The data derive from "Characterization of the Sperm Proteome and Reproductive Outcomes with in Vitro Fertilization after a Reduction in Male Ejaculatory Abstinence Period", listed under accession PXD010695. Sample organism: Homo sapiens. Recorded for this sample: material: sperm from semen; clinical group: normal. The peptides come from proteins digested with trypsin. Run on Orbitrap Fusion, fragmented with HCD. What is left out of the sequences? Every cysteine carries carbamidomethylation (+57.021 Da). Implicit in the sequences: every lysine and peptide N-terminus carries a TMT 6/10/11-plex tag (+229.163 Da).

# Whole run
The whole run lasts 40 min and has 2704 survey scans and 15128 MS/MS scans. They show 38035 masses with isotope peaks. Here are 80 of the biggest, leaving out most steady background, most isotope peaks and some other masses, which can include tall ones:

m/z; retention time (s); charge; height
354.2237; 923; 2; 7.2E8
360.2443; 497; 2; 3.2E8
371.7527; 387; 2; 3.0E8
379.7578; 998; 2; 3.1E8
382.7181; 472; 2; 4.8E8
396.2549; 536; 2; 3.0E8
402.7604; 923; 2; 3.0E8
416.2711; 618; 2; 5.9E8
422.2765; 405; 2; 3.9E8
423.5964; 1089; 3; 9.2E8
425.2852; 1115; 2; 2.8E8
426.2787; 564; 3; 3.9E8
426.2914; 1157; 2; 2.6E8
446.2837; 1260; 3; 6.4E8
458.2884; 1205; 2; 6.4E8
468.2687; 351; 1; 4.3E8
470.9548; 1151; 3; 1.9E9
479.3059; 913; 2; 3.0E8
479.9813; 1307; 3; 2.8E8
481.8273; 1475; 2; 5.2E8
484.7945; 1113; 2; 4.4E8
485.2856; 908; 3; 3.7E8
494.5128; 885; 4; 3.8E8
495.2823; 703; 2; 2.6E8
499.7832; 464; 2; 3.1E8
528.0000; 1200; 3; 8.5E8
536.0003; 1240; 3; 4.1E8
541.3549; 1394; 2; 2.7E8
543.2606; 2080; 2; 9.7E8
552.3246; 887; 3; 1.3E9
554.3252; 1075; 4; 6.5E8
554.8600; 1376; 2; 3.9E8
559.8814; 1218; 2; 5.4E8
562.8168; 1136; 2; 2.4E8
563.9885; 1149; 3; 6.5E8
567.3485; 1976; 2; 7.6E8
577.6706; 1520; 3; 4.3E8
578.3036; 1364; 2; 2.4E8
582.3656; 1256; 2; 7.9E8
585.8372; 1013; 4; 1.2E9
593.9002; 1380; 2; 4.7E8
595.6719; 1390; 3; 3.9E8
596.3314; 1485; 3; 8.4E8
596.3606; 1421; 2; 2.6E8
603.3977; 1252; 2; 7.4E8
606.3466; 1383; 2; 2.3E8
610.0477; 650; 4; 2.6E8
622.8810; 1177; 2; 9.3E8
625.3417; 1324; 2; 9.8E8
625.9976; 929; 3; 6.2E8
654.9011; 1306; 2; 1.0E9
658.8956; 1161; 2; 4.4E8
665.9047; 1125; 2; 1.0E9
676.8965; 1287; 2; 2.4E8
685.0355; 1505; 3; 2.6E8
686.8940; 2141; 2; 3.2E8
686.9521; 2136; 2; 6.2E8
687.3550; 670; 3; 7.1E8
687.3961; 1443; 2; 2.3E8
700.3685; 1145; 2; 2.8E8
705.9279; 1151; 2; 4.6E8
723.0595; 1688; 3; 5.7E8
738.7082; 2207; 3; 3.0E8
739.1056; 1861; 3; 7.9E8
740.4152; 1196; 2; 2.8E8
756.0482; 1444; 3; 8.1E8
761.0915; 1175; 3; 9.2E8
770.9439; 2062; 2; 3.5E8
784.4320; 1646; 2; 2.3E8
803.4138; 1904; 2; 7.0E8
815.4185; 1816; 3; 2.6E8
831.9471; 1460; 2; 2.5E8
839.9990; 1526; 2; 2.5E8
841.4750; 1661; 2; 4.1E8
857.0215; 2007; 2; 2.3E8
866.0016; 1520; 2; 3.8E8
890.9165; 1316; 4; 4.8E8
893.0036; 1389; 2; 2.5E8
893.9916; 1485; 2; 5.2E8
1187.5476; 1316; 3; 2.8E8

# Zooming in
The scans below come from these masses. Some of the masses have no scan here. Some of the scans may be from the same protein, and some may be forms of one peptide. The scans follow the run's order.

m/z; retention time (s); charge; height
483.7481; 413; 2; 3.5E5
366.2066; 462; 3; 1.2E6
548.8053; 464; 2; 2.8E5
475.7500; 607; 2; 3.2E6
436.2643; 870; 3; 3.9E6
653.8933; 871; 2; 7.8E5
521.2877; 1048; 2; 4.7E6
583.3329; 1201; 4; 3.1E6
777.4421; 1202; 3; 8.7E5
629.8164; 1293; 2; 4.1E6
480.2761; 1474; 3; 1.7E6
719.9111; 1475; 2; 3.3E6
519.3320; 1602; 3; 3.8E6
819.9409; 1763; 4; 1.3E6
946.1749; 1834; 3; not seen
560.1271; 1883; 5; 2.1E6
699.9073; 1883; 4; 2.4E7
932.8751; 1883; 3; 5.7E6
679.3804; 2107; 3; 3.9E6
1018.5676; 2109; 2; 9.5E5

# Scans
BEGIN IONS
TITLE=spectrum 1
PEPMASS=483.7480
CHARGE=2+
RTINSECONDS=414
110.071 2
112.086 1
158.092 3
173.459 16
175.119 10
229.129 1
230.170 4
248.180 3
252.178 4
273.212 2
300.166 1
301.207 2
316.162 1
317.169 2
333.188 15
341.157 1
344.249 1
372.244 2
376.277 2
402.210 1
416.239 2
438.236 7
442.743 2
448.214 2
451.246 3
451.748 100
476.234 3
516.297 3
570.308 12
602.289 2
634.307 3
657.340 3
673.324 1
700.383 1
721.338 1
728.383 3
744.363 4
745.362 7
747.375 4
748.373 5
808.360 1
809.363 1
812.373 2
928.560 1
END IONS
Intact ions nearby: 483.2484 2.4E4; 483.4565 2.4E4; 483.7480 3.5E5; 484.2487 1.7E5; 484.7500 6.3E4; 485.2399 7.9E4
Assignments:
m/z 175.119: y1+ +R
m/z 333.188: y3+ +SA
m/z 448.214: y4+ +D
m/z 301.207: b1+ +A
m/z 372.244: b2+ +A
m/z 634.307: b4+ +M[Oxidation]D
m/z 721.338: b5+ +S
m/z 158.092: y1-NH3+
m/z 229.129: y2-NH3+
m/z 316.162: y3-NH3+
m/z 602.289: y6-CH4SO+
m/z 570.308: b4-CH4SO+
m/z 657.340: b5-CH4SO+
m/z 273.212: a1+
m/z 344.249: a2+
m/z 451.748: parent-CH4SO++
m/z 112.086: immonium R-NH3
m/z 230.170: tag ion
Possible peptides:
* AAM[Oxidation]DSAR (99%)
From: Proteasome adapter and scaffold protein ECM29 (ECPAS, Q5VYK3)

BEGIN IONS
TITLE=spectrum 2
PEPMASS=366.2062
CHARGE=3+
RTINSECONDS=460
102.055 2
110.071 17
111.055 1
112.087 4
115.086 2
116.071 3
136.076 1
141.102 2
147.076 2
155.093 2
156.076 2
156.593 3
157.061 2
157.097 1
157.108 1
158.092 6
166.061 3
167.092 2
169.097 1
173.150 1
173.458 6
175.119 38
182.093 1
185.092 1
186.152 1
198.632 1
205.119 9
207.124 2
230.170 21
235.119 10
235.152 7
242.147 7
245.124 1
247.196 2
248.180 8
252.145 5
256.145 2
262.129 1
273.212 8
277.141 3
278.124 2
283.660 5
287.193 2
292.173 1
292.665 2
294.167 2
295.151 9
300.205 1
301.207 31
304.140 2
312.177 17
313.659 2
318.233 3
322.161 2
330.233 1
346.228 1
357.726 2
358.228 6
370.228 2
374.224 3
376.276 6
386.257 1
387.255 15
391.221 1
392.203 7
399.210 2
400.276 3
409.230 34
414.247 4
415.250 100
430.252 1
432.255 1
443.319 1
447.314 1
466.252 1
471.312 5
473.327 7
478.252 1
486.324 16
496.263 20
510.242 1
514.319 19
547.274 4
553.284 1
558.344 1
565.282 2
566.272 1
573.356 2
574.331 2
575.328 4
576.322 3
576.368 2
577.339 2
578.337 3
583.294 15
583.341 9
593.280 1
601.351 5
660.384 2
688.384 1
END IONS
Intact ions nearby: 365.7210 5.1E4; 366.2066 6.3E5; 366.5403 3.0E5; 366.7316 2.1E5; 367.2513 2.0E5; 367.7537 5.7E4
Assignments:
m/z 175.119: y1+ +R
m/z 312.177: y2+ +H
m/z 156.593: y2++
m/z 409.230: y3+ +P
m/z 205.119: y3++
m/z 496.263: y4+ +S
m/z 583.294: y5+ +S
m/z 301.207: b1+ +A
m/z 415.250: b2+ +N
m/z 514.319: b3+ +V
m/z 601.351: b4+ +S
m/z 688.384: b5+ +S
m/z 157.108: y1-H2O+
m/z 158.092: y1-NH3+
m/z 294.167: y2-H2O+
m/z 295.151: y2-NH3+
m/z 391.221: y3-H2O+
m/z 392.203: y3-NH3+
m/z 478.252: y4-H2O+
m/z 565.282: y5-H2O+
m/z 566.272: y5-NH3+
m/z 583.341: b4-H2O+
m/z 273.212: a1+
m/z 387.255: a2+
m/z 486.324: a3+
m/z 573.356: a4+
m/z 660.384: a5+
m/z 157.097: internal-SP-CO
m/z 185.092: internal-SP
m/z 207.124: internal-PH-CO
m/z 235.119: internal-PH
m/z 110.071: immonium H
m/z 112.087: immonium R-NH3
m/z 230.170: tag ion
Possible peptides:
* ANVSSPHR (99%)
From: Proteasome inhibitor PI31 subunit (PSMF1, Q92530)

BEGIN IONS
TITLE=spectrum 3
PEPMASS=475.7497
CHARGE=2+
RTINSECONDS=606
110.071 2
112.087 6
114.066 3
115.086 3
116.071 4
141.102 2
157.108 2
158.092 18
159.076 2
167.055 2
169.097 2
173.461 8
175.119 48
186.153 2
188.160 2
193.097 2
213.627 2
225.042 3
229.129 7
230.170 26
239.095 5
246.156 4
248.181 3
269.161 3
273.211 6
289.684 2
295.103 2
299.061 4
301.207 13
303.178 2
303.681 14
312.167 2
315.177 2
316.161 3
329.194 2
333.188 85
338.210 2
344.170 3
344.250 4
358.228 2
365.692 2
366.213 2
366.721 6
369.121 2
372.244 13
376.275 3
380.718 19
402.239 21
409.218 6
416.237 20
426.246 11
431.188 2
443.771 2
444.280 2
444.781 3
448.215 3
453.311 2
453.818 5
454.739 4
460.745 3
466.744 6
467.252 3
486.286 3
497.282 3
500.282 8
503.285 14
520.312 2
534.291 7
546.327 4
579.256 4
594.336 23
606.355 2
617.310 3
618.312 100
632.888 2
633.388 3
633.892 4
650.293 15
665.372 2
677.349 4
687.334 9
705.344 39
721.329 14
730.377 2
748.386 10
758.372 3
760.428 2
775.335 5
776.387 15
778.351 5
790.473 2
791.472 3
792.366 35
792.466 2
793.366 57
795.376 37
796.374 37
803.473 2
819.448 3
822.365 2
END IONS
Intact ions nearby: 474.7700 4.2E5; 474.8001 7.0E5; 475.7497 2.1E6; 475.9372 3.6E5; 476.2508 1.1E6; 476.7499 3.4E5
Against scan 1, the neutral mass is about 16.00 Da lighter. Recurring here: that scan's b1+, b2+, y1+, y3+ and y4+. Moved by the same mass: that scan's b4+ to 618.312, b5+ to 705.344.
Assignments:
m/z 175.119: y1+ +R
m/z 246.156: y2+ +A
m/z 333.188: y3+ +S
m/z 448.215: y4+ +D
m/z 579.256: y5+ +M
m/z 650.293: y6+ +A
m/z 301.207: b1+ +A
m/z 372.244: b2+ +A
m/z 503.285: b3+ +M
m/z 618.312: b4+ +D
m/z 705.344: b5+ +S
m/z 776.387: b6+ +A
m/z 157.108: y1-H2O+
m/z 158.092: y1-NH3+
m/z 229.129: y2-NH3+
m/z 315.177: y3-H2O+
m/z 316.161: y3-NH3+
m/z 431.188: y4-NH3+
m/z 687.334: b5-H2O+
m/z 758.372: b6-H2O+
m/z 273.211: a1+
m/z 344.250: a2+
m/z 677.349: a5+
m/z 748.386: a6+
m/z 466.744: parent-H2O++
m/z 159.076: internal-SA
m/z 112.087: immonium R-NH3
m/z 230.170: tag ion
Possible peptides:
* AAMDSAR (99%)
From: Proteasome adapter and scaffold protein ECM29 (ECPAS, Q5VYK3)

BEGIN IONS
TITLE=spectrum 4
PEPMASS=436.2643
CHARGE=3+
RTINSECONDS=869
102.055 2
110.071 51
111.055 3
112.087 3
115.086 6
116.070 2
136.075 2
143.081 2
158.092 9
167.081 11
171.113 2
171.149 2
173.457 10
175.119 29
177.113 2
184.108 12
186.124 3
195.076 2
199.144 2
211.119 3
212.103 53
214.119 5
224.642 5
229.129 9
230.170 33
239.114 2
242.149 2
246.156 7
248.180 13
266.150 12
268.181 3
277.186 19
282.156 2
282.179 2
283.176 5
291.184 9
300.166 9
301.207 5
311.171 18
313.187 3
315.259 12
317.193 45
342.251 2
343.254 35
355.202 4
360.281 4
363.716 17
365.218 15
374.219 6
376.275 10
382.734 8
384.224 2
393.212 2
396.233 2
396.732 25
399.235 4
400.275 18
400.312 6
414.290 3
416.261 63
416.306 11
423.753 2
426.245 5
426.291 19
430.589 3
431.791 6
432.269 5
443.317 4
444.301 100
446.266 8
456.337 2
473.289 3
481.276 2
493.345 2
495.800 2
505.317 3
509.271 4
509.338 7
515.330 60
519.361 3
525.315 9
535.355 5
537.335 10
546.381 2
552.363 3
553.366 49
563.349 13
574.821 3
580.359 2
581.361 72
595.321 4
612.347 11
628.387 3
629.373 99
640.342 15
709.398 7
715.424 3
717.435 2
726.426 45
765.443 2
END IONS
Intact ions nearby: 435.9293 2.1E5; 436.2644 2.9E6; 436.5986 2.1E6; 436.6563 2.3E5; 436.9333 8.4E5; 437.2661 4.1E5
Assignments:
m/z 175.119: y1+ +R
m/z 246.156: y2+ +A
m/z 317.193: y3+ +A
m/z 416.261: y4+ +V
m/z 515.330: y5+ +V
m/z 629.373: y6+ +N
m/z 726.426: y7+ +P
m/z 363.716: y7++
m/z 343.254: b1+ +L
m/z 444.301: b2+ +T
m/z 581.361: b3+ +H
m/z 291.184: b3++
m/z 396.732: b5++ +PN
m/z 446.266: b6++ +V
m/z 495.800: b7++ +V
m/z 158.092: y1-NH3+
m/z 229.129: y2-NH3+
m/z 300.166: y3-NH3+
m/z 399.235: y4-NH3+
m/z 612.347: y6-NH3+
m/z 709.398: y7-NH3+
m/z 355.202: y7-NH3++
m/z 426.291: b2-H2O+
m/z 563.349: b3-H2O+
m/z 282.179: b3-H2O++
m/z 315.259: a1+
m/z 416.306: a2+
m/z 553.366: a3+
m/z 430.589: parent-NH3+++
m/z 115.086: internal-AA-CO
m/z 143.081: internal-AA
m/z 171.113: internal-VA
m/z 171.149: internal-VV-CO
m/z 184.108: internal-PN-CO
m/z 186.124: internal-NV-CO
m/z 199.144: internal-VV
m/z 211.119: internal-TH-CO
m/z 212.103: internal-PN
m/z 214.119: internal-NV
m/z 239.114: internal-TH
m/z 242.149: internal-VAA
m/z 311.171: internal-PNV
m/z 313.187: internal-NVV
m/z 384.224: internal-NVVA
m/z 481.276: internal-PNVVA
m/z 110.071: immonium H
m/z 112.087: immonium R-NH3
m/z 230.170: tag ion
Possible peptides:
* LTHPNVVAAR (99%)
From: Inhibitor of nuclear factor kappa-B kinase subunit beta (IKBKB, O14920)

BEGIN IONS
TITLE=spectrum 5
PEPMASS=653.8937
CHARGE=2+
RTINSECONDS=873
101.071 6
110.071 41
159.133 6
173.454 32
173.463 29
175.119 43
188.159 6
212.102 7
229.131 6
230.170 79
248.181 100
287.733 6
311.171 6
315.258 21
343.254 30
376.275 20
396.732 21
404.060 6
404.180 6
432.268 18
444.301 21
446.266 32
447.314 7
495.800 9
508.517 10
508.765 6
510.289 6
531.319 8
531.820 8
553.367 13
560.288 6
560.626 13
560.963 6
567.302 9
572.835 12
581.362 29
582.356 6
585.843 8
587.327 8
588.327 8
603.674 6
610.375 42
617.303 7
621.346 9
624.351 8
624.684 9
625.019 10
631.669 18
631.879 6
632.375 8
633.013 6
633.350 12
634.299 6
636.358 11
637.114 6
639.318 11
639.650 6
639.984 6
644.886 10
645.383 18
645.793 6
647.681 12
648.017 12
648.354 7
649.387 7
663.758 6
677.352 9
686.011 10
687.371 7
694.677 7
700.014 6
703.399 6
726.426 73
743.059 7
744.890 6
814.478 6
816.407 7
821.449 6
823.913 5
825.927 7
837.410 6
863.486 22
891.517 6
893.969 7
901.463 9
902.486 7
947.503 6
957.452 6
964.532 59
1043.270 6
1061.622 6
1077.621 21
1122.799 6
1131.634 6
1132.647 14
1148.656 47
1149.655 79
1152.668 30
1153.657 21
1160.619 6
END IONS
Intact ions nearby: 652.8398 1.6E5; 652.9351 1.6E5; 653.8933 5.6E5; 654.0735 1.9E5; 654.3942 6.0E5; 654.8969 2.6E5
Same neutral mass as scan 4, in a different charge state and at about the same time. Recurring here: scan 4's b1+, b2+, b3+, b5++, b6++, b7++, y1+ and y7+.
Assignments:
m/z 175.119: y1+ +R
m/z 726.426: y7+
m/z 863.486: y8+ +H
m/z 964.532: y9+ +T
m/z 343.254: b1+ +L
m/z 444.301: b2+ +T
m/z 581.362: b3+ +H
m/z 396.732: b5++ +PN
m/z 891.517: b6+ +V
m/z 446.266: b6++
m/z 495.800: b7++ +V
m/z 1061.622: b8+ +A
m/z 531.319: b8++
m/z 229.131: y2-NH3+
m/z 947.503: y9-NH3+
m/z 315.258: a1+
m/z 553.367: a3+
m/z 644.886: parent-H2O++
m/z 645.383: parent-NH3++
m/z 311.171: internal-PNV
m/z 110.071: immonium H
m/z 230.170: tag ion
m/z 531.820: b8++ 13C
Possible peptides:
* LTHPNVVAAR (99%)
From: Inhibitor of nuclear factor kappa-B kinase subunit beta (IKBKB, O14920)

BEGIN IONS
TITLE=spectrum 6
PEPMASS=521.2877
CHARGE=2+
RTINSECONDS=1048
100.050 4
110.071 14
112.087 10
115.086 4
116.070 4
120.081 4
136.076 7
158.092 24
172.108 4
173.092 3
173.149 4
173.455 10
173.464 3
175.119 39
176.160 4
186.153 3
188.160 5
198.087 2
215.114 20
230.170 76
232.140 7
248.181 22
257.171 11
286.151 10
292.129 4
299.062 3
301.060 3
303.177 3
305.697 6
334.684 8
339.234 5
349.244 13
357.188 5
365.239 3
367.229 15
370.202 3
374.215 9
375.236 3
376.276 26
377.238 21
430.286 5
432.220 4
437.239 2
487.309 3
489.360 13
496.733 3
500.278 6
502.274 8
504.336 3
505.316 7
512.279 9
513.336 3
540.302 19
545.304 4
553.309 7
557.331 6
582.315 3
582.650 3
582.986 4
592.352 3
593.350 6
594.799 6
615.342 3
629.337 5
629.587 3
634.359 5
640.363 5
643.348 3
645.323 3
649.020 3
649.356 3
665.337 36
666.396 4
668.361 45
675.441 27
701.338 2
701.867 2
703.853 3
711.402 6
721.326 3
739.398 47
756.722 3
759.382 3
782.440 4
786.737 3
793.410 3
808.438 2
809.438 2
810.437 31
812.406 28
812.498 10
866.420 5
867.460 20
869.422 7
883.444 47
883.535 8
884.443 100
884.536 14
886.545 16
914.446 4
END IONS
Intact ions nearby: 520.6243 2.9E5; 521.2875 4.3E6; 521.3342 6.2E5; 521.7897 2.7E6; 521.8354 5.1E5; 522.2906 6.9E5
Assignments:
m/z 175.119: y1+ +R
m/z 232.140: y2+ +G
m/z 303.177: y3+ +A
m/z 374.215: y4+ +A
m/z 502.274: y5+ +Q
m/z 665.337: y6+ +Y
m/z 377.238: b1+ +F
m/z 540.302: b2+ +Y
m/z 668.361: b3+ +Q
m/z 739.398: b4+ +A
m/z 810.437: b5+ +A
m/z 867.460: b6+ +G
m/z 158.092: y1-NH3+
m/z 215.114: y2-NH3+
m/z 286.151: y3-NH3+
m/z 357.188: y4-NH3+
m/z 793.410: b5-NH3+
m/z 349.244: a1+
m/z 640.363: a3+
m/z 711.402: a4+
m/z 782.440: a5+
m/z 512.279: parent-H2O++
m/z 112.087: immonium R-NH3
m/z 120.081: immonium F
m/z 136.076: immonium Y
m/z 230.170: tag ion
Possible peptides:
* FYQAAGR (99%)
From: Intraflagellar transport protein 140 homolog (IFT140, Q96RY7)

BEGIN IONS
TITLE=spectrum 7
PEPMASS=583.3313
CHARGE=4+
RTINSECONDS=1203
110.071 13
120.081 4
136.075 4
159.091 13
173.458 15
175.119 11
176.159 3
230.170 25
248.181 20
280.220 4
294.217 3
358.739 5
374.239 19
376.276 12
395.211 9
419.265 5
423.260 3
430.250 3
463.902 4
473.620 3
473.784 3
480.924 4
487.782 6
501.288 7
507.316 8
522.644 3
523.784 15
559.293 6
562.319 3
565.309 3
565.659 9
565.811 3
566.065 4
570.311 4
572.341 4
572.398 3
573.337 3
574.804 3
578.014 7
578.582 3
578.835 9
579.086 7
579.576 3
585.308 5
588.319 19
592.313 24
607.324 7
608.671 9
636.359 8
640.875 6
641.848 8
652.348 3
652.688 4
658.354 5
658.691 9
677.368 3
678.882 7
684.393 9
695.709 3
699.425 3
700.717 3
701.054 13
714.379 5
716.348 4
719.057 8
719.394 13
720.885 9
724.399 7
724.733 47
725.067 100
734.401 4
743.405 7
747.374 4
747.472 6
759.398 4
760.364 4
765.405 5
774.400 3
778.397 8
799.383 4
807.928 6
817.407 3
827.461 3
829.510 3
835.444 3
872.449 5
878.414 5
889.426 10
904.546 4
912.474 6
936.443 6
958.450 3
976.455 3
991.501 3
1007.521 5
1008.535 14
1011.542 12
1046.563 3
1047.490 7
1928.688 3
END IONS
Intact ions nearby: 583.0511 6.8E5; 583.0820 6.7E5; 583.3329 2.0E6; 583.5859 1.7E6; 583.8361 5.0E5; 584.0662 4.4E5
Assignments:
m/z 376.276: y1+ +K
m/z 507.316: y2+ +M
m/z 636.359: y3+ +E
m/z 765.405: y4+ +E
m/z 912.474: y5+ +F
m/z 678.882: y7++ +SK
m/z 743.405: y8++ +E
m/z 807.928: y9++ +E
m/z 872.449: y10++ +E
m/z 294.217: b1++ +K
m/z 358.739: b2++ +E
m/z 423.260: b3++ +E
m/z 487.782: b4++ +E
m/z 473.620: b6+++ +SK
m/z 522.644: b7+++ +F
m/z 565.659: b8+++ +E
m/z 608.671: b9+++ +E
m/z 652.348: b10+++ +M
m/z 734.401: y8-H2O++
m/z 578.835: parent-H2O++++
m/z 120.081: immonium F
m/z 230.170: tag ion
m/z 579.086: parent-H2O++++ 13C
m/z 652.688: b10+++ 13C
Possible peptides:
* KEEESKFEEMK (99%)
From: Nucleobindin-2 (NUCB2, P80303)

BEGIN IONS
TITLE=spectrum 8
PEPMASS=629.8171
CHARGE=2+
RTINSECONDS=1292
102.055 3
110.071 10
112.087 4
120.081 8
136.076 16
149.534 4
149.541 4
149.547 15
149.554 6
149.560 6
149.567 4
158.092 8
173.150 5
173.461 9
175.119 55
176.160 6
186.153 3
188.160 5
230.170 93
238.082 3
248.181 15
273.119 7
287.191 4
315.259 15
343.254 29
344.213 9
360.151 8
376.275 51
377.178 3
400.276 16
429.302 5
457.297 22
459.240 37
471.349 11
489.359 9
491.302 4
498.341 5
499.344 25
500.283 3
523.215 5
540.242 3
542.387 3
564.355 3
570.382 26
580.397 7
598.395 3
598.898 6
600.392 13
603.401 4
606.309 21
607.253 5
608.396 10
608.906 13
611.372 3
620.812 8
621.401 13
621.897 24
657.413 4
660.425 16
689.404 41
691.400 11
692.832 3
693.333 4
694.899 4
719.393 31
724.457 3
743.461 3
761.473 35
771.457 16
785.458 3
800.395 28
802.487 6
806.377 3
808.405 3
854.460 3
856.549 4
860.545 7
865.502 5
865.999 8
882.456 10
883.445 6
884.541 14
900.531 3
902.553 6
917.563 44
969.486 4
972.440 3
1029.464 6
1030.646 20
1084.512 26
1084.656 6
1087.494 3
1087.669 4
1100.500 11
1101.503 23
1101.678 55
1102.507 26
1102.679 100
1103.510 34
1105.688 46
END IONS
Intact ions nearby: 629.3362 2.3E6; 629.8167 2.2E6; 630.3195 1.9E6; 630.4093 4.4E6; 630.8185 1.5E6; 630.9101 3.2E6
Assignments:
m/z 175.119: y1+ +R
m/z 377.178: y3+ +SD
m/z 540.242: y4+ +Y
m/z 800.395: y6+ +FL
m/z 972.440: y8+ +GD
m/z 287.191: b1+ +G
m/z 344.213: b2+ +G
m/z 459.240: b3+ +D
m/z 606.309: b4+ +F
m/z 719.393: b5+ +L
m/z 882.456: b6+ +Y
m/z 969.486: b7+ +S
m/z 1084.512: b8+ +D
m/z 158.092: y1-NH3+
m/z 273.119: y2-NH3+
m/z 360.151: y3-NH3+
m/z 523.215: y4-NH3+
m/z 691.400: a5+
m/z 854.460: a6+
m/z 620.812: parent-H2O++
m/z 112.087: immonium R-NH3
m/z 120.081: immonium F
m/z 136.076: immonium Y
m/z 230.170: tag ion
Possible peptides:
* GGDFLYSDR (99%)
From: Copper homeostasis protein cutC homolog (CUTC, Q9NTM9)

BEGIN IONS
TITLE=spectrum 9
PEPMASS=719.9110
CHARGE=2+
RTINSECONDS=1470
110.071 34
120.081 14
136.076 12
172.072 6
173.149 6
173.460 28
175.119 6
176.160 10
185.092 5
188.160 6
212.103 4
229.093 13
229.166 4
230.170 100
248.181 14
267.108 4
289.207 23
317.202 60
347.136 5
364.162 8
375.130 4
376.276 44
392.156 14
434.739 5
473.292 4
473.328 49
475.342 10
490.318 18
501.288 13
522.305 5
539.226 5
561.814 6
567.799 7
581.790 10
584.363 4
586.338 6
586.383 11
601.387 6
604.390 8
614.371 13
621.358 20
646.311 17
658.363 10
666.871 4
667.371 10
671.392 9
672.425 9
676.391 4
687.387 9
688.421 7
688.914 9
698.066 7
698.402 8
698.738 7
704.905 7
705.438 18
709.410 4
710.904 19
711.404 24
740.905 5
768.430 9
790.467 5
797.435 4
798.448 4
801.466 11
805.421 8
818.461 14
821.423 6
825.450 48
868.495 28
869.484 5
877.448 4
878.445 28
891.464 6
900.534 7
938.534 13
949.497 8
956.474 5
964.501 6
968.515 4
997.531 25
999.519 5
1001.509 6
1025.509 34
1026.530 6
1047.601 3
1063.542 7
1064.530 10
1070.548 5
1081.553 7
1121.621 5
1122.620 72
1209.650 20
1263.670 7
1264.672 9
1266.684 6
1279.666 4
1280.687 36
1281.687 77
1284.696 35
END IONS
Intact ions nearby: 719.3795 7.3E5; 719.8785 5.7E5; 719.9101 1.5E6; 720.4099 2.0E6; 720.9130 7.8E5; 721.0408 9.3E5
Assignments:
m/z 376.276: y1+ +K
m/z 490.318: y2+ +N
m/z 621.358: y3+ +M
m/z 768.430: y4+ +F
m/z 825.450: y5+ +G
m/z 938.534: y6+ +I
m/z 1122.620: y8+ +PS
m/z 561.814: y8++
m/z 317.202: b1+ +S
m/z 501.288: b3+ +PS
m/z 614.371: b4+ +I
m/z 671.392: b5+ +G
m/z 818.461: b6+ +F
m/z 949.497: b7+ +M
m/z 1063.542: b8+ +N
m/z 289.207: a1+
m/z 473.292: a3+
m/z 790.467: a6+
m/z 710.904: parent-H2O++
m/z 120.081: immonium F
m/z 230.170: tag ion
m/z 711.404: parent-H2O++ 13C
Possible peptides:
* SPSIGFMNK (99%)
From: Ubiquitin-conjugating enzyme E2 H (UBE2H, P62256)

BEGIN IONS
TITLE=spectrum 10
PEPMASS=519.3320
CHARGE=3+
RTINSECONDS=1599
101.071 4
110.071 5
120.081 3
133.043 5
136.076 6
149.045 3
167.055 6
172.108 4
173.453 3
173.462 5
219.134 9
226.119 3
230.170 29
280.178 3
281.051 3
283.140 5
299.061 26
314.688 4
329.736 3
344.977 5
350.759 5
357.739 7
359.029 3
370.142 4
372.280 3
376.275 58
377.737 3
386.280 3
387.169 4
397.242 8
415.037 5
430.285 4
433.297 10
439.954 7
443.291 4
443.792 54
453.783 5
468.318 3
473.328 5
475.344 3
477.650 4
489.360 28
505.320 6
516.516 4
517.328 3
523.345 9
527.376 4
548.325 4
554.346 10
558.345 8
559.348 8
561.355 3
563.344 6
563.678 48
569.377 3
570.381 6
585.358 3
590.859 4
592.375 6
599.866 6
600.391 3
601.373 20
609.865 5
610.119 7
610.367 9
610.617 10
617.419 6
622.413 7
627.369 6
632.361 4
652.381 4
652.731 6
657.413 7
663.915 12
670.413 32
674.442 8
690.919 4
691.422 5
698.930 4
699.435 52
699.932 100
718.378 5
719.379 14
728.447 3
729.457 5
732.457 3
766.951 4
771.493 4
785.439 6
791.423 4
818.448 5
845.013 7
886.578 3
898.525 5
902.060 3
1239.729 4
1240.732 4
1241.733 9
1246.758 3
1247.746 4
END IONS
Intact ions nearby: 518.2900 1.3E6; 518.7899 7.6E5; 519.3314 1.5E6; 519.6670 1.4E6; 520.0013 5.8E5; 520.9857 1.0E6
Assignments:
m/z 376.275: y1+ +K
m/z 523.345: y2+ +F
m/z 670.413: y3+ +F
m/z 785.439: y4+ +D
m/z 898.525: y5+ +L
m/z 329.736: b2++ +AK
m/z 386.280: b3++ +L
m/z 886.578: b4+ +D
m/z 443.792: b4++
m/z 517.328: b5++ +F
m/z 590.859: b6++ +F
m/z 120.081: immonium F
m/z 230.170: tag ion
Possible peptides:
* AKLDFFK (98%)
From: Inhibitor of nuclear factor kappa-B kinase subunit beta (IKBKB, O14920)

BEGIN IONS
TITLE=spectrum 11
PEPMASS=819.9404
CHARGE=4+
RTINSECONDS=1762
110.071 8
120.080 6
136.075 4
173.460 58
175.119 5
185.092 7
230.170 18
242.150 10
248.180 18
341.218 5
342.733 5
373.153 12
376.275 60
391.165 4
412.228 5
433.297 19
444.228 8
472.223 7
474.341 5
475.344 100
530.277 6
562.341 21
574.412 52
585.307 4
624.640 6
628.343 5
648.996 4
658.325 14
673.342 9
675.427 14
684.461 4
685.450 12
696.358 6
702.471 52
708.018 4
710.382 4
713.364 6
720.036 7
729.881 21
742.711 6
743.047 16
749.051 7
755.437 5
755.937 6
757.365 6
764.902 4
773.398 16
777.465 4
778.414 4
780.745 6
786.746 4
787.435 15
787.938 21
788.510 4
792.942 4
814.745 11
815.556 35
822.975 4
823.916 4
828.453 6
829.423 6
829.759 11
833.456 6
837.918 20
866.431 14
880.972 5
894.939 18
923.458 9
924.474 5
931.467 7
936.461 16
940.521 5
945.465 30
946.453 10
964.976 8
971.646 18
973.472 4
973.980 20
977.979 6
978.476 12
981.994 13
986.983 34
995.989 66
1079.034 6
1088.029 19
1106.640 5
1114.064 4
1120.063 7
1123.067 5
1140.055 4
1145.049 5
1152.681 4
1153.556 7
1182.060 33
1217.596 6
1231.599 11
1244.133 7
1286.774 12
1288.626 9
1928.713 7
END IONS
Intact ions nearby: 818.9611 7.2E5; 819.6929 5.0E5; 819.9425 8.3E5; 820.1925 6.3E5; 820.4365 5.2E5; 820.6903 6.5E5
Assignments:
m/z 376.275: y1+ +K
m/z 475.344: y2+ +V
m/z 574.412: y3+ +V
m/z 702.471: y4+ +Q
m/z 815.556: y5+ +L
m/z 971.646: y7+ +GV
m/z 1286.774: y10+ +PSM
m/z 530.277: b4+
m/z 673.342: b11++
m/z 729.881: b12++ +L
m/z 773.398: b13++ +S
m/z 837.918: b14++ +E
m/z 866.431: b15++ +G
m/z 894.939: b16++ +G
m/z 945.465: b17++ +T
m/z 995.989: b18++ +T
m/z 1088.029: b20++ +PS
m/z 1153.556: b21++ +M
m/z 1182.060: b22++ +G
m/z 1231.599: b23++ +V
m/z 684.461: y4-H2O+
m/z 685.450: y4-NH3+
m/z 936.461: b17-H2O++
m/z 986.983: b18-H2O++
m/z 1079.034: b20-H2O++
m/z 185.092: internal-PS
m/z 242.150: internal-LQ
m/z 341.218: internal-VLQ
m/z 373.153: internal-PSMG
m/z 472.223: internal-PSMGV
m/z 585.307: internal-PSMGVL
m/z 230.170: tag ion
Possible peptides:
* GGADRIELCSGLSEGGTTPSMGVLQVVK (99%)
From: Copper homeostasis protein cutC homolog (CUTC, Q9NTM9)

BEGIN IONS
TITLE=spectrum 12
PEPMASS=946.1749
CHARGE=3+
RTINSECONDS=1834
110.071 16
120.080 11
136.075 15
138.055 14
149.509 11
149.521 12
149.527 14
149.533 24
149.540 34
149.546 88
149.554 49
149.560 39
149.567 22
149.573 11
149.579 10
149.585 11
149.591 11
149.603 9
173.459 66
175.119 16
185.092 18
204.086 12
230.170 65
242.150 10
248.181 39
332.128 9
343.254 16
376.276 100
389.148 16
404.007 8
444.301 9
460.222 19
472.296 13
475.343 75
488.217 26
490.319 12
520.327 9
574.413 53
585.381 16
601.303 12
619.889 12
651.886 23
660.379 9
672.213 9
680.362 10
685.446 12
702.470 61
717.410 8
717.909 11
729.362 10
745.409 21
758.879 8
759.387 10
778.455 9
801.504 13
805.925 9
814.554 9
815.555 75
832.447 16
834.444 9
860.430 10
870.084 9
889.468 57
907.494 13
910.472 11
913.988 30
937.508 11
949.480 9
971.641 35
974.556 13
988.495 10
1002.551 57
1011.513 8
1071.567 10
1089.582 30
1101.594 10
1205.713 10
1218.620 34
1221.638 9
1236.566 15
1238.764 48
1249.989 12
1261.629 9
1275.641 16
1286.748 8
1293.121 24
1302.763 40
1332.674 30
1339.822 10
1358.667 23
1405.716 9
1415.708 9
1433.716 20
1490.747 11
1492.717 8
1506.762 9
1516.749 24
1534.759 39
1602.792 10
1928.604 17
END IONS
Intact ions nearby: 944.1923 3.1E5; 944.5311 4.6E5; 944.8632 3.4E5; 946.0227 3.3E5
Against scan 11, this peptide measures about 440.23 Da lighter. Shared peaks include scan 11's y1+, y2+, y3+, y4+, y5+ and y7+.
Assignments:
m/z 376.276: y1+ +K
m/z 475.343: y2+ +V
m/z 574.413: y3+ +V
m/z 702.470: y4+ +Q
m/z 815.555: y5+ +L
m/z 971.641: y7+ +GV
m/z 1205.713: y9+ +SM[Oxidation]
m/z 1302.763: y10+ +P
m/z 651.886: y10++
m/z 343.254: b1+ +I
m/z 472.296: b2+ +E
m/z 585.381: b3+ +L
m/z 745.409: b4+ +C
m/z 832.447: b5+ +S
m/z 889.468: b6+ +G
m/z 1002.551: b7+ +L
m/z 1089.582: b8+ +S
m/z 1218.620: b9+ +E
m/z 1275.641: b10+ +G
m/z 1332.674: b11+ +G
m/z 1433.716: b12+ +T
m/z 1534.759: b13+ +T
m/z 685.446: y4-NH3+
m/z 1238.764: y10-CH4SO+
m/z 619.889: y10-CH4SO++
m/z 1339.822: y11-CH4SO+
m/z 1071.567: b8-H2O+
m/z 1415.708: b12-H2O+
m/z 1516.749: b13-H2O+
m/z 444.301: a2+
m/z 974.556: a7+
m/z 1405.716: a12+
m/z 1506.762: a13+
m/z 185.092: internal-PS
m/z 242.150: internal-LQ
m/z 332.128: internal-PSM[Oxidation]
m/z 389.148: internal-PSM[Oxidation]G
m/z 488.217: internal-PSM[Oxidation]GV
m/z 601.303: internal-PSM[Oxidation]GVL
m/z 230.170: tag ion
Possible peptides:
* IELCSGLSEGGTTPSM[Oxidation]GVLQVVK (99%)
From: Copper homeostasis protein cutC homolog (CUTC, Q9NTM9)

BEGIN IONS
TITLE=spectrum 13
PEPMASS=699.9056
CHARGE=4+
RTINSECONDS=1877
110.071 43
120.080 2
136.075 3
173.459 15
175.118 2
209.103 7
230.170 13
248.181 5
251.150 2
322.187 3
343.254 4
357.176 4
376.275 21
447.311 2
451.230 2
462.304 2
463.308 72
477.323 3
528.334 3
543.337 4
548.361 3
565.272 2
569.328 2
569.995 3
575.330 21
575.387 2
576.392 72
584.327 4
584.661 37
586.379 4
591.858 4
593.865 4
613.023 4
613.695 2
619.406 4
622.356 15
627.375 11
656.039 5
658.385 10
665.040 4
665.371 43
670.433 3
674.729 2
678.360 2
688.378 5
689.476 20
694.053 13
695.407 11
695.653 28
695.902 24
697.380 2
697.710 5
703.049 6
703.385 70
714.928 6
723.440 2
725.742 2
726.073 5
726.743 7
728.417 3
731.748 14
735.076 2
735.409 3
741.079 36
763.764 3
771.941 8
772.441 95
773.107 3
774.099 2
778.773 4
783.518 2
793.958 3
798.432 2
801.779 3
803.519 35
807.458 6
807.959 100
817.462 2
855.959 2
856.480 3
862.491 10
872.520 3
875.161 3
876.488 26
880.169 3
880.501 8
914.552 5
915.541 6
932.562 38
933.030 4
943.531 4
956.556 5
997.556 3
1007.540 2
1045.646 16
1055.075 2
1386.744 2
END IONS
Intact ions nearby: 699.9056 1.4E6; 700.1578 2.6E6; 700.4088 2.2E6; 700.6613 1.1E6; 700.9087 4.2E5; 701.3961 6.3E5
Assignments:
m/z 376.275: y1+ +K
m/z 463.308: y2+ +S
m/z 576.392: y3+ +L
m/z 689.476: y4+ +L
m/z 803.519: y5+ +N
m/z 932.562: y6+ +E
m/z 1045.646: y7+ +L
m/z 591.858: y8++ +H
m/z 627.375: y9++ +A
m/z 856.480: y13++
m/z 343.254: b1+ +L
m/z 528.334: b3+ +GQ
m/z 728.417: b5+ +AE
m/z 543.337: b6++ +K
m/z 593.865: b7++ +T
m/z 658.385: b8++ +E
m/z 714.928: b9++ +L
m/z 772.441: b10++ +D
m/z 807.959: b11++ +A
m/z 876.488: b12++ +H
m/z 584.661: b12+++
m/z 933.030: b13++ +L
m/z 622.356: b13+++
m/z 997.556: b14++ +E
m/z 665.371: b14+++
m/z 703.385: b15+++ +N
m/z 741.079: b16+++ +L
m/z 778.773: b17+++ +L
m/z 914.552: y6-H2O+
m/z 915.541: y6-NH3+
m/z 695.407: parent-H2O++++
m/z 695.653: parent-NH3++++
m/z 209.103: internal-AH
m/z 251.150: internal-HL
m/z 322.187: internal-AHL
m/z 357.176: internal-LEN
m/z 451.230: internal-AHLE
m/z 110.071: immonium H
m/z 230.170: tag ion
m/z 695.902: parent-NH3++++ 13C
Possible peptides:
* LGQAEKTELDAHLENLLSK (99%)
From: Endophilin-B1 (SH3GLB1, Q9Y371)

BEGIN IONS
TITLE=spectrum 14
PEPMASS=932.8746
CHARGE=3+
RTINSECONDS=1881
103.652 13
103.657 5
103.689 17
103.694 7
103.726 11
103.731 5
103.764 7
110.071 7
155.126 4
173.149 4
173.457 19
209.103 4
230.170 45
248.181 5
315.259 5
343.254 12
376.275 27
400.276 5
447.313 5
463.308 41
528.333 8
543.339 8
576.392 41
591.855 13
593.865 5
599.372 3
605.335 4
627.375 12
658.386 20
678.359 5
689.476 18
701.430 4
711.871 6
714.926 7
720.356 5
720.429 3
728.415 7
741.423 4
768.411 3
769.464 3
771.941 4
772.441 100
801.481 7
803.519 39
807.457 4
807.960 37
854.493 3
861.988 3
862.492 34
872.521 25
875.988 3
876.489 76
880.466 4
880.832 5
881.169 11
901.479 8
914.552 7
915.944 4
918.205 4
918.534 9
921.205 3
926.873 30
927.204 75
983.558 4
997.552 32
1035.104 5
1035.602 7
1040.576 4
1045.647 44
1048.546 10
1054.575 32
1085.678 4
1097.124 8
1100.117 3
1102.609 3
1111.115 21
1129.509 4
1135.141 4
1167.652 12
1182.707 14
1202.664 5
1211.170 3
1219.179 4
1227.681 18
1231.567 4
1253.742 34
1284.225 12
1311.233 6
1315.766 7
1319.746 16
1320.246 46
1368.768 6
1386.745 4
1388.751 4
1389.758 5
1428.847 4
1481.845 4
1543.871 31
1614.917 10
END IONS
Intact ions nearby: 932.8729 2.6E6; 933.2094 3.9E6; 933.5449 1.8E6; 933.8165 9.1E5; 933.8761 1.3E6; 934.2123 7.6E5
Same neutral mass as scan 13, in a different charge state and at about the same time. Shared peaks include that scan's y1+, y2+, y3+, y4+, y5+, y7+, y8++ and y9++.
Assignments:
m/z 376.275: y1+ +K
m/z 463.308: y2+ +S
m/z 576.392: y3+ +L
m/z 689.476: y4+ +L
m/z 803.519: y5+ +N
m/z 1045.647: y7+ +LE
m/z 1182.707: y8+ +H
m/z 591.855: y8++
m/z 1253.742: y9+ +A
m/z 627.375: y9++
m/z 1368.768: y10+ +D
m/z 1481.845: y11+ +L
m/z 741.423: y11++
m/z 1035.104: y14++ +KTE
m/z 1135.141: y16++ +AE
m/z 1227.681: y18++ +GQ
m/z 343.254: b1+ +L
m/z 400.276: b2+ +G
m/z 528.333: b3+ +Q
m/z 599.372: b4+ +A
m/z 728.415: b5+ +E
m/z 1085.678: b6+ +K
m/z 543.339: b6++
m/z 593.865: b7++ +T
m/z 1315.766: b8+ +E
m/z 658.386: b8++
m/z 1428.847: b9+ +L
m/z 714.926: b9++
m/z 1543.871: b10+ +D
m/z 772.441: b10++
m/z 1614.917: b11+ +A
m/z 807.960: b11++
m/z 876.489: b12++ +H
m/z 997.552: b14++ +LE
m/z 1054.575: b15++ +N
m/z 1111.115: b16++ +L
m/z 1167.652: b17++ +L
m/z 1211.170: b18++ +S
m/z 914.552: y6-H2O+
m/z 1219.179: y18-NH3++
m/z 1102.609: b16-NH3++
m/z 1202.664: b18-NH3++
m/z 315.259: a1+
m/z 926.873: parent-H2O+++
m/z 927.204: parent-NH3+++
m/z 209.103: internal-AH
m/z 110.071: immonium H
m/z 230.170: tag ion
m/z 1035.602: y14++ 13C
Possible peptides:
* LGQAEKTELDAHLENLLSK (99%)
From: Endophilin-B1 (SH3GLB1, Q9Y371)

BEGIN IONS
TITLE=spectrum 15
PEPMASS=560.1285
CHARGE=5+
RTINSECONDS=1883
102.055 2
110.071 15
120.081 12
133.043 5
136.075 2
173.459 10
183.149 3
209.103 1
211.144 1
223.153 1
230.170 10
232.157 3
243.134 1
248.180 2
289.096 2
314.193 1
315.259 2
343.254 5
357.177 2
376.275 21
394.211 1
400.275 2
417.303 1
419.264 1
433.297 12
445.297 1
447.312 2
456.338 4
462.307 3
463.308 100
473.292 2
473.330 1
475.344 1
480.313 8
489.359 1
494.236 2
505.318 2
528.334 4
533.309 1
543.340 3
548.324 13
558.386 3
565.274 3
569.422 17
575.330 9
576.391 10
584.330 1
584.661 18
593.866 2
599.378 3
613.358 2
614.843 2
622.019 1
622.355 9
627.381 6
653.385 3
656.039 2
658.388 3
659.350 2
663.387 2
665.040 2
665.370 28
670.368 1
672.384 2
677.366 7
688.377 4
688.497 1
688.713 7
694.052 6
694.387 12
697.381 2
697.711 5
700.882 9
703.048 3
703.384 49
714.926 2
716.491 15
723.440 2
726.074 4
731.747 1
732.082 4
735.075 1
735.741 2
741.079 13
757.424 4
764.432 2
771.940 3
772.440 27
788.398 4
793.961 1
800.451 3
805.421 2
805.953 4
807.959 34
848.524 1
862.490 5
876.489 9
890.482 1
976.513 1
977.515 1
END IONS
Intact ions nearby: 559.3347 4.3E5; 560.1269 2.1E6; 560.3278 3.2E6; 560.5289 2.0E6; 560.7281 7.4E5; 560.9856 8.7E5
The same neutral mass as scan 14, in a different charge state and at about the same time. Shared peaks include that scan's b8++, b9++, b10++, b11++, b12++, y1+, y2+ and y3+.
Assignments:
m/z 376.275: y1+ +K
m/z 463.308: y2+ +S
m/z 232.157: y2++
m/z 576.391: y3+ +L
m/z 805.953: y12++
m/z 343.254: b1+ +L
m/z 400.275: b2+ +G
m/z 528.334: b3+ +Q
m/z 543.340: b6++ +AEK
m/z 593.866: b7++ +T
m/z 658.388: b8++ +E
m/z 714.926: b9++ +L
m/z 772.440: b10++ +D
m/z 807.959: b11++ +A
m/z 876.489: b12++ +H
m/z 584.661: b12+++
m/z 622.355: b13+++ +L
m/z 665.370: b14+++ +E
m/z 703.384: b15+++ +N
m/z 741.079: b16+++ +L
m/z 445.297: y2-H2O+
m/z 223.153: y2-H2O++
m/z 558.386: y3-H2O+
m/z 315.259: a1+
m/z 209.103: internal-AH
m/z 243.134: internal-EL
m/z 357.177: internal-LEN
m/z 494.236: internal-HLEN
m/z 102.055: immonium E
m/z 110.071: immonium H
m/z 230.170: tag ion
Possible peptides:
* LGQAEKTELDAHLENLLSK (99%)
From: Endophilin-B1 (SH3GLB1, Q9Y371)

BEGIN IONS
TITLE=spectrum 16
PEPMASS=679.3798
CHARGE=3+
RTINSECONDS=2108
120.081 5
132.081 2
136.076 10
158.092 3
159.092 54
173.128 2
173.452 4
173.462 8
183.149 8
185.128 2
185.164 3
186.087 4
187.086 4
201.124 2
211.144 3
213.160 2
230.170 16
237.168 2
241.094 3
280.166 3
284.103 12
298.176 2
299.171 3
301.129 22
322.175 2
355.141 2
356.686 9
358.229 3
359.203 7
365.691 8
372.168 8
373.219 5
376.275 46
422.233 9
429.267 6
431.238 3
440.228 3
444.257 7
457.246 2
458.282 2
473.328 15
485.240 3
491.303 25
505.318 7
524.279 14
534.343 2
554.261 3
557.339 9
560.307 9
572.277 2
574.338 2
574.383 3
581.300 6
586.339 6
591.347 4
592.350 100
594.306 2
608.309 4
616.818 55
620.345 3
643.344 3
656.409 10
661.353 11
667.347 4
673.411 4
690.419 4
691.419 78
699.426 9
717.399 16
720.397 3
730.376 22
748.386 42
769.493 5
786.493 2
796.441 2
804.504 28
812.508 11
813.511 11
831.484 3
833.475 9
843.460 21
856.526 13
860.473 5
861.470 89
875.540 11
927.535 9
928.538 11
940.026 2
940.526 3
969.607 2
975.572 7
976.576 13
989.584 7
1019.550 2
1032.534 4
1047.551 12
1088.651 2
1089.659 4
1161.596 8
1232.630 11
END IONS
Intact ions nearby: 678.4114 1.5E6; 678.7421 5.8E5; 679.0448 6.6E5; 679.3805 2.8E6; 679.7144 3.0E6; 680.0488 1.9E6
Assignments:
m/z 376.275: y1+ +K
m/z 491.303: y2+ +D
m/z 592.350: y3+ +T
m/z 691.419: y4+ +V
m/z 804.504: y5+ +L
m/z 875.540: y6+ +A
m/z 989.584: y7+ +N
m/z 358.229: b1+ +Q
m/z 429.267: b2+ +A
m/z 560.307: b3+ +M
m/z 661.353: b4+ +T
m/z 748.386: b5+ +S
m/z 861.470: b6+ +I
m/z 1047.551: b7+ +W
m/z 1161.596: b8+ +N
m/z 1232.630: b9+ +A
m/z 574.338: y3-H2O+
m/z 673.411: y4-H2O+
m/z 786.493: y5-H2O+
m/z 643.344: b4-H2O+
m/z 730.376: b5-H2O+
m/z 843.460: b6-H2O+
m/z 833.475: a6+
m/z 1019.550: a7+
m/z 158.092: internal-NA-CO
m/z 173.128: internal-SI-CO
m/z 185.128: internal-AL
m/z 185.164: internal-LV-CO
m/z 186.087: internal-NA
m/z 201.124: internal-SI
m/z 213.160: internal-LV
m/z 299.171: internal-NAL
m/z 301.129: internal-WN
m/z 372.168: internal-WNA
m/z 159.092: immonium W
m/z 230.170: tag ion
Possible peptides:
* QAMTSIWNALVTDK (99%)
From: Proteasome adapter and scaffold protein ECM29 (ECPAS, Q5VYK3)

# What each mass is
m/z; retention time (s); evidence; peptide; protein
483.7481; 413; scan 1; AAM[Oxidation]DSAR; ECPAS
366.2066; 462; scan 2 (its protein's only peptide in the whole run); ANVSSPHR; PSMF1 (rests on one peptide)
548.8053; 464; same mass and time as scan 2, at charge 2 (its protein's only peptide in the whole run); ANVSSPHR; PSMF1 (rests on one peptide)
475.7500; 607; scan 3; AAMDSAR; ECPAS
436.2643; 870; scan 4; LTHPNVVAAR; IKBKB
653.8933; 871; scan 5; LTHPNVVAAR; IKBKB
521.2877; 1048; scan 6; FYQAAGR; IFT140
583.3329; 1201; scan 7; KEEESKFEEMK; NUCB2
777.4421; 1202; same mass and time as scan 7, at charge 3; KEEESKFEEMK; NUCB2
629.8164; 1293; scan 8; GGDFLYSDR; CUTC
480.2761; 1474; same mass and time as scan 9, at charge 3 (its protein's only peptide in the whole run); SPSIGFMNK; UBE2H (rests on one peptide)
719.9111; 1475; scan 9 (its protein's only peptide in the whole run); SPSIGFMNK; UBE2H (rests on one peptide)
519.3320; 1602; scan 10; AKLDFFK; IKBKB
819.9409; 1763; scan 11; GGADRIELCSGLSEGGTTPSMGVLQVVK; CUTC
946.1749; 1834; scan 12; IELCSGLSEGGTTPSM[Oxidation]GVLQVVK; CUTC
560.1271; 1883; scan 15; LGQAEKTELDAHLENLLSK; SH3GLB1
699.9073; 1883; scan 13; LGQAEKTELDAHLENLLSK; SH3GLB1
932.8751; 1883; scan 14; LGQAEKTELDAHLENLLSK; SH3GLB1
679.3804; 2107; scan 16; QAMTSIWNALVTDK; ECPAS
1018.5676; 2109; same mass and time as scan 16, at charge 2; QAMTSIWNALVTDK; ECPAS

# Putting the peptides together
- Scans 1, 3 and 16: 2 peptides of Proteasome adapter and scaffold protein ECM29 (ECPAS, Q5VYK3). These scans cover residues 1140-1153 and 1325-1331 of its 1845 residues.
- Scans 4, 5 and 10: 2 peptides of Inhibitor of nuclear factor kappa-B kinase subunit beta (IKBKB, O14920). These scans cover residues 68-77 and 481-487 of its 756 residues.
- Scans 8, 11 and 12: 3 peptides of Copper homeostasis protein cutC homolog (CUTC, Q9NTM9). These scans cover residues 44-71 and 86-94 of its 273 residues.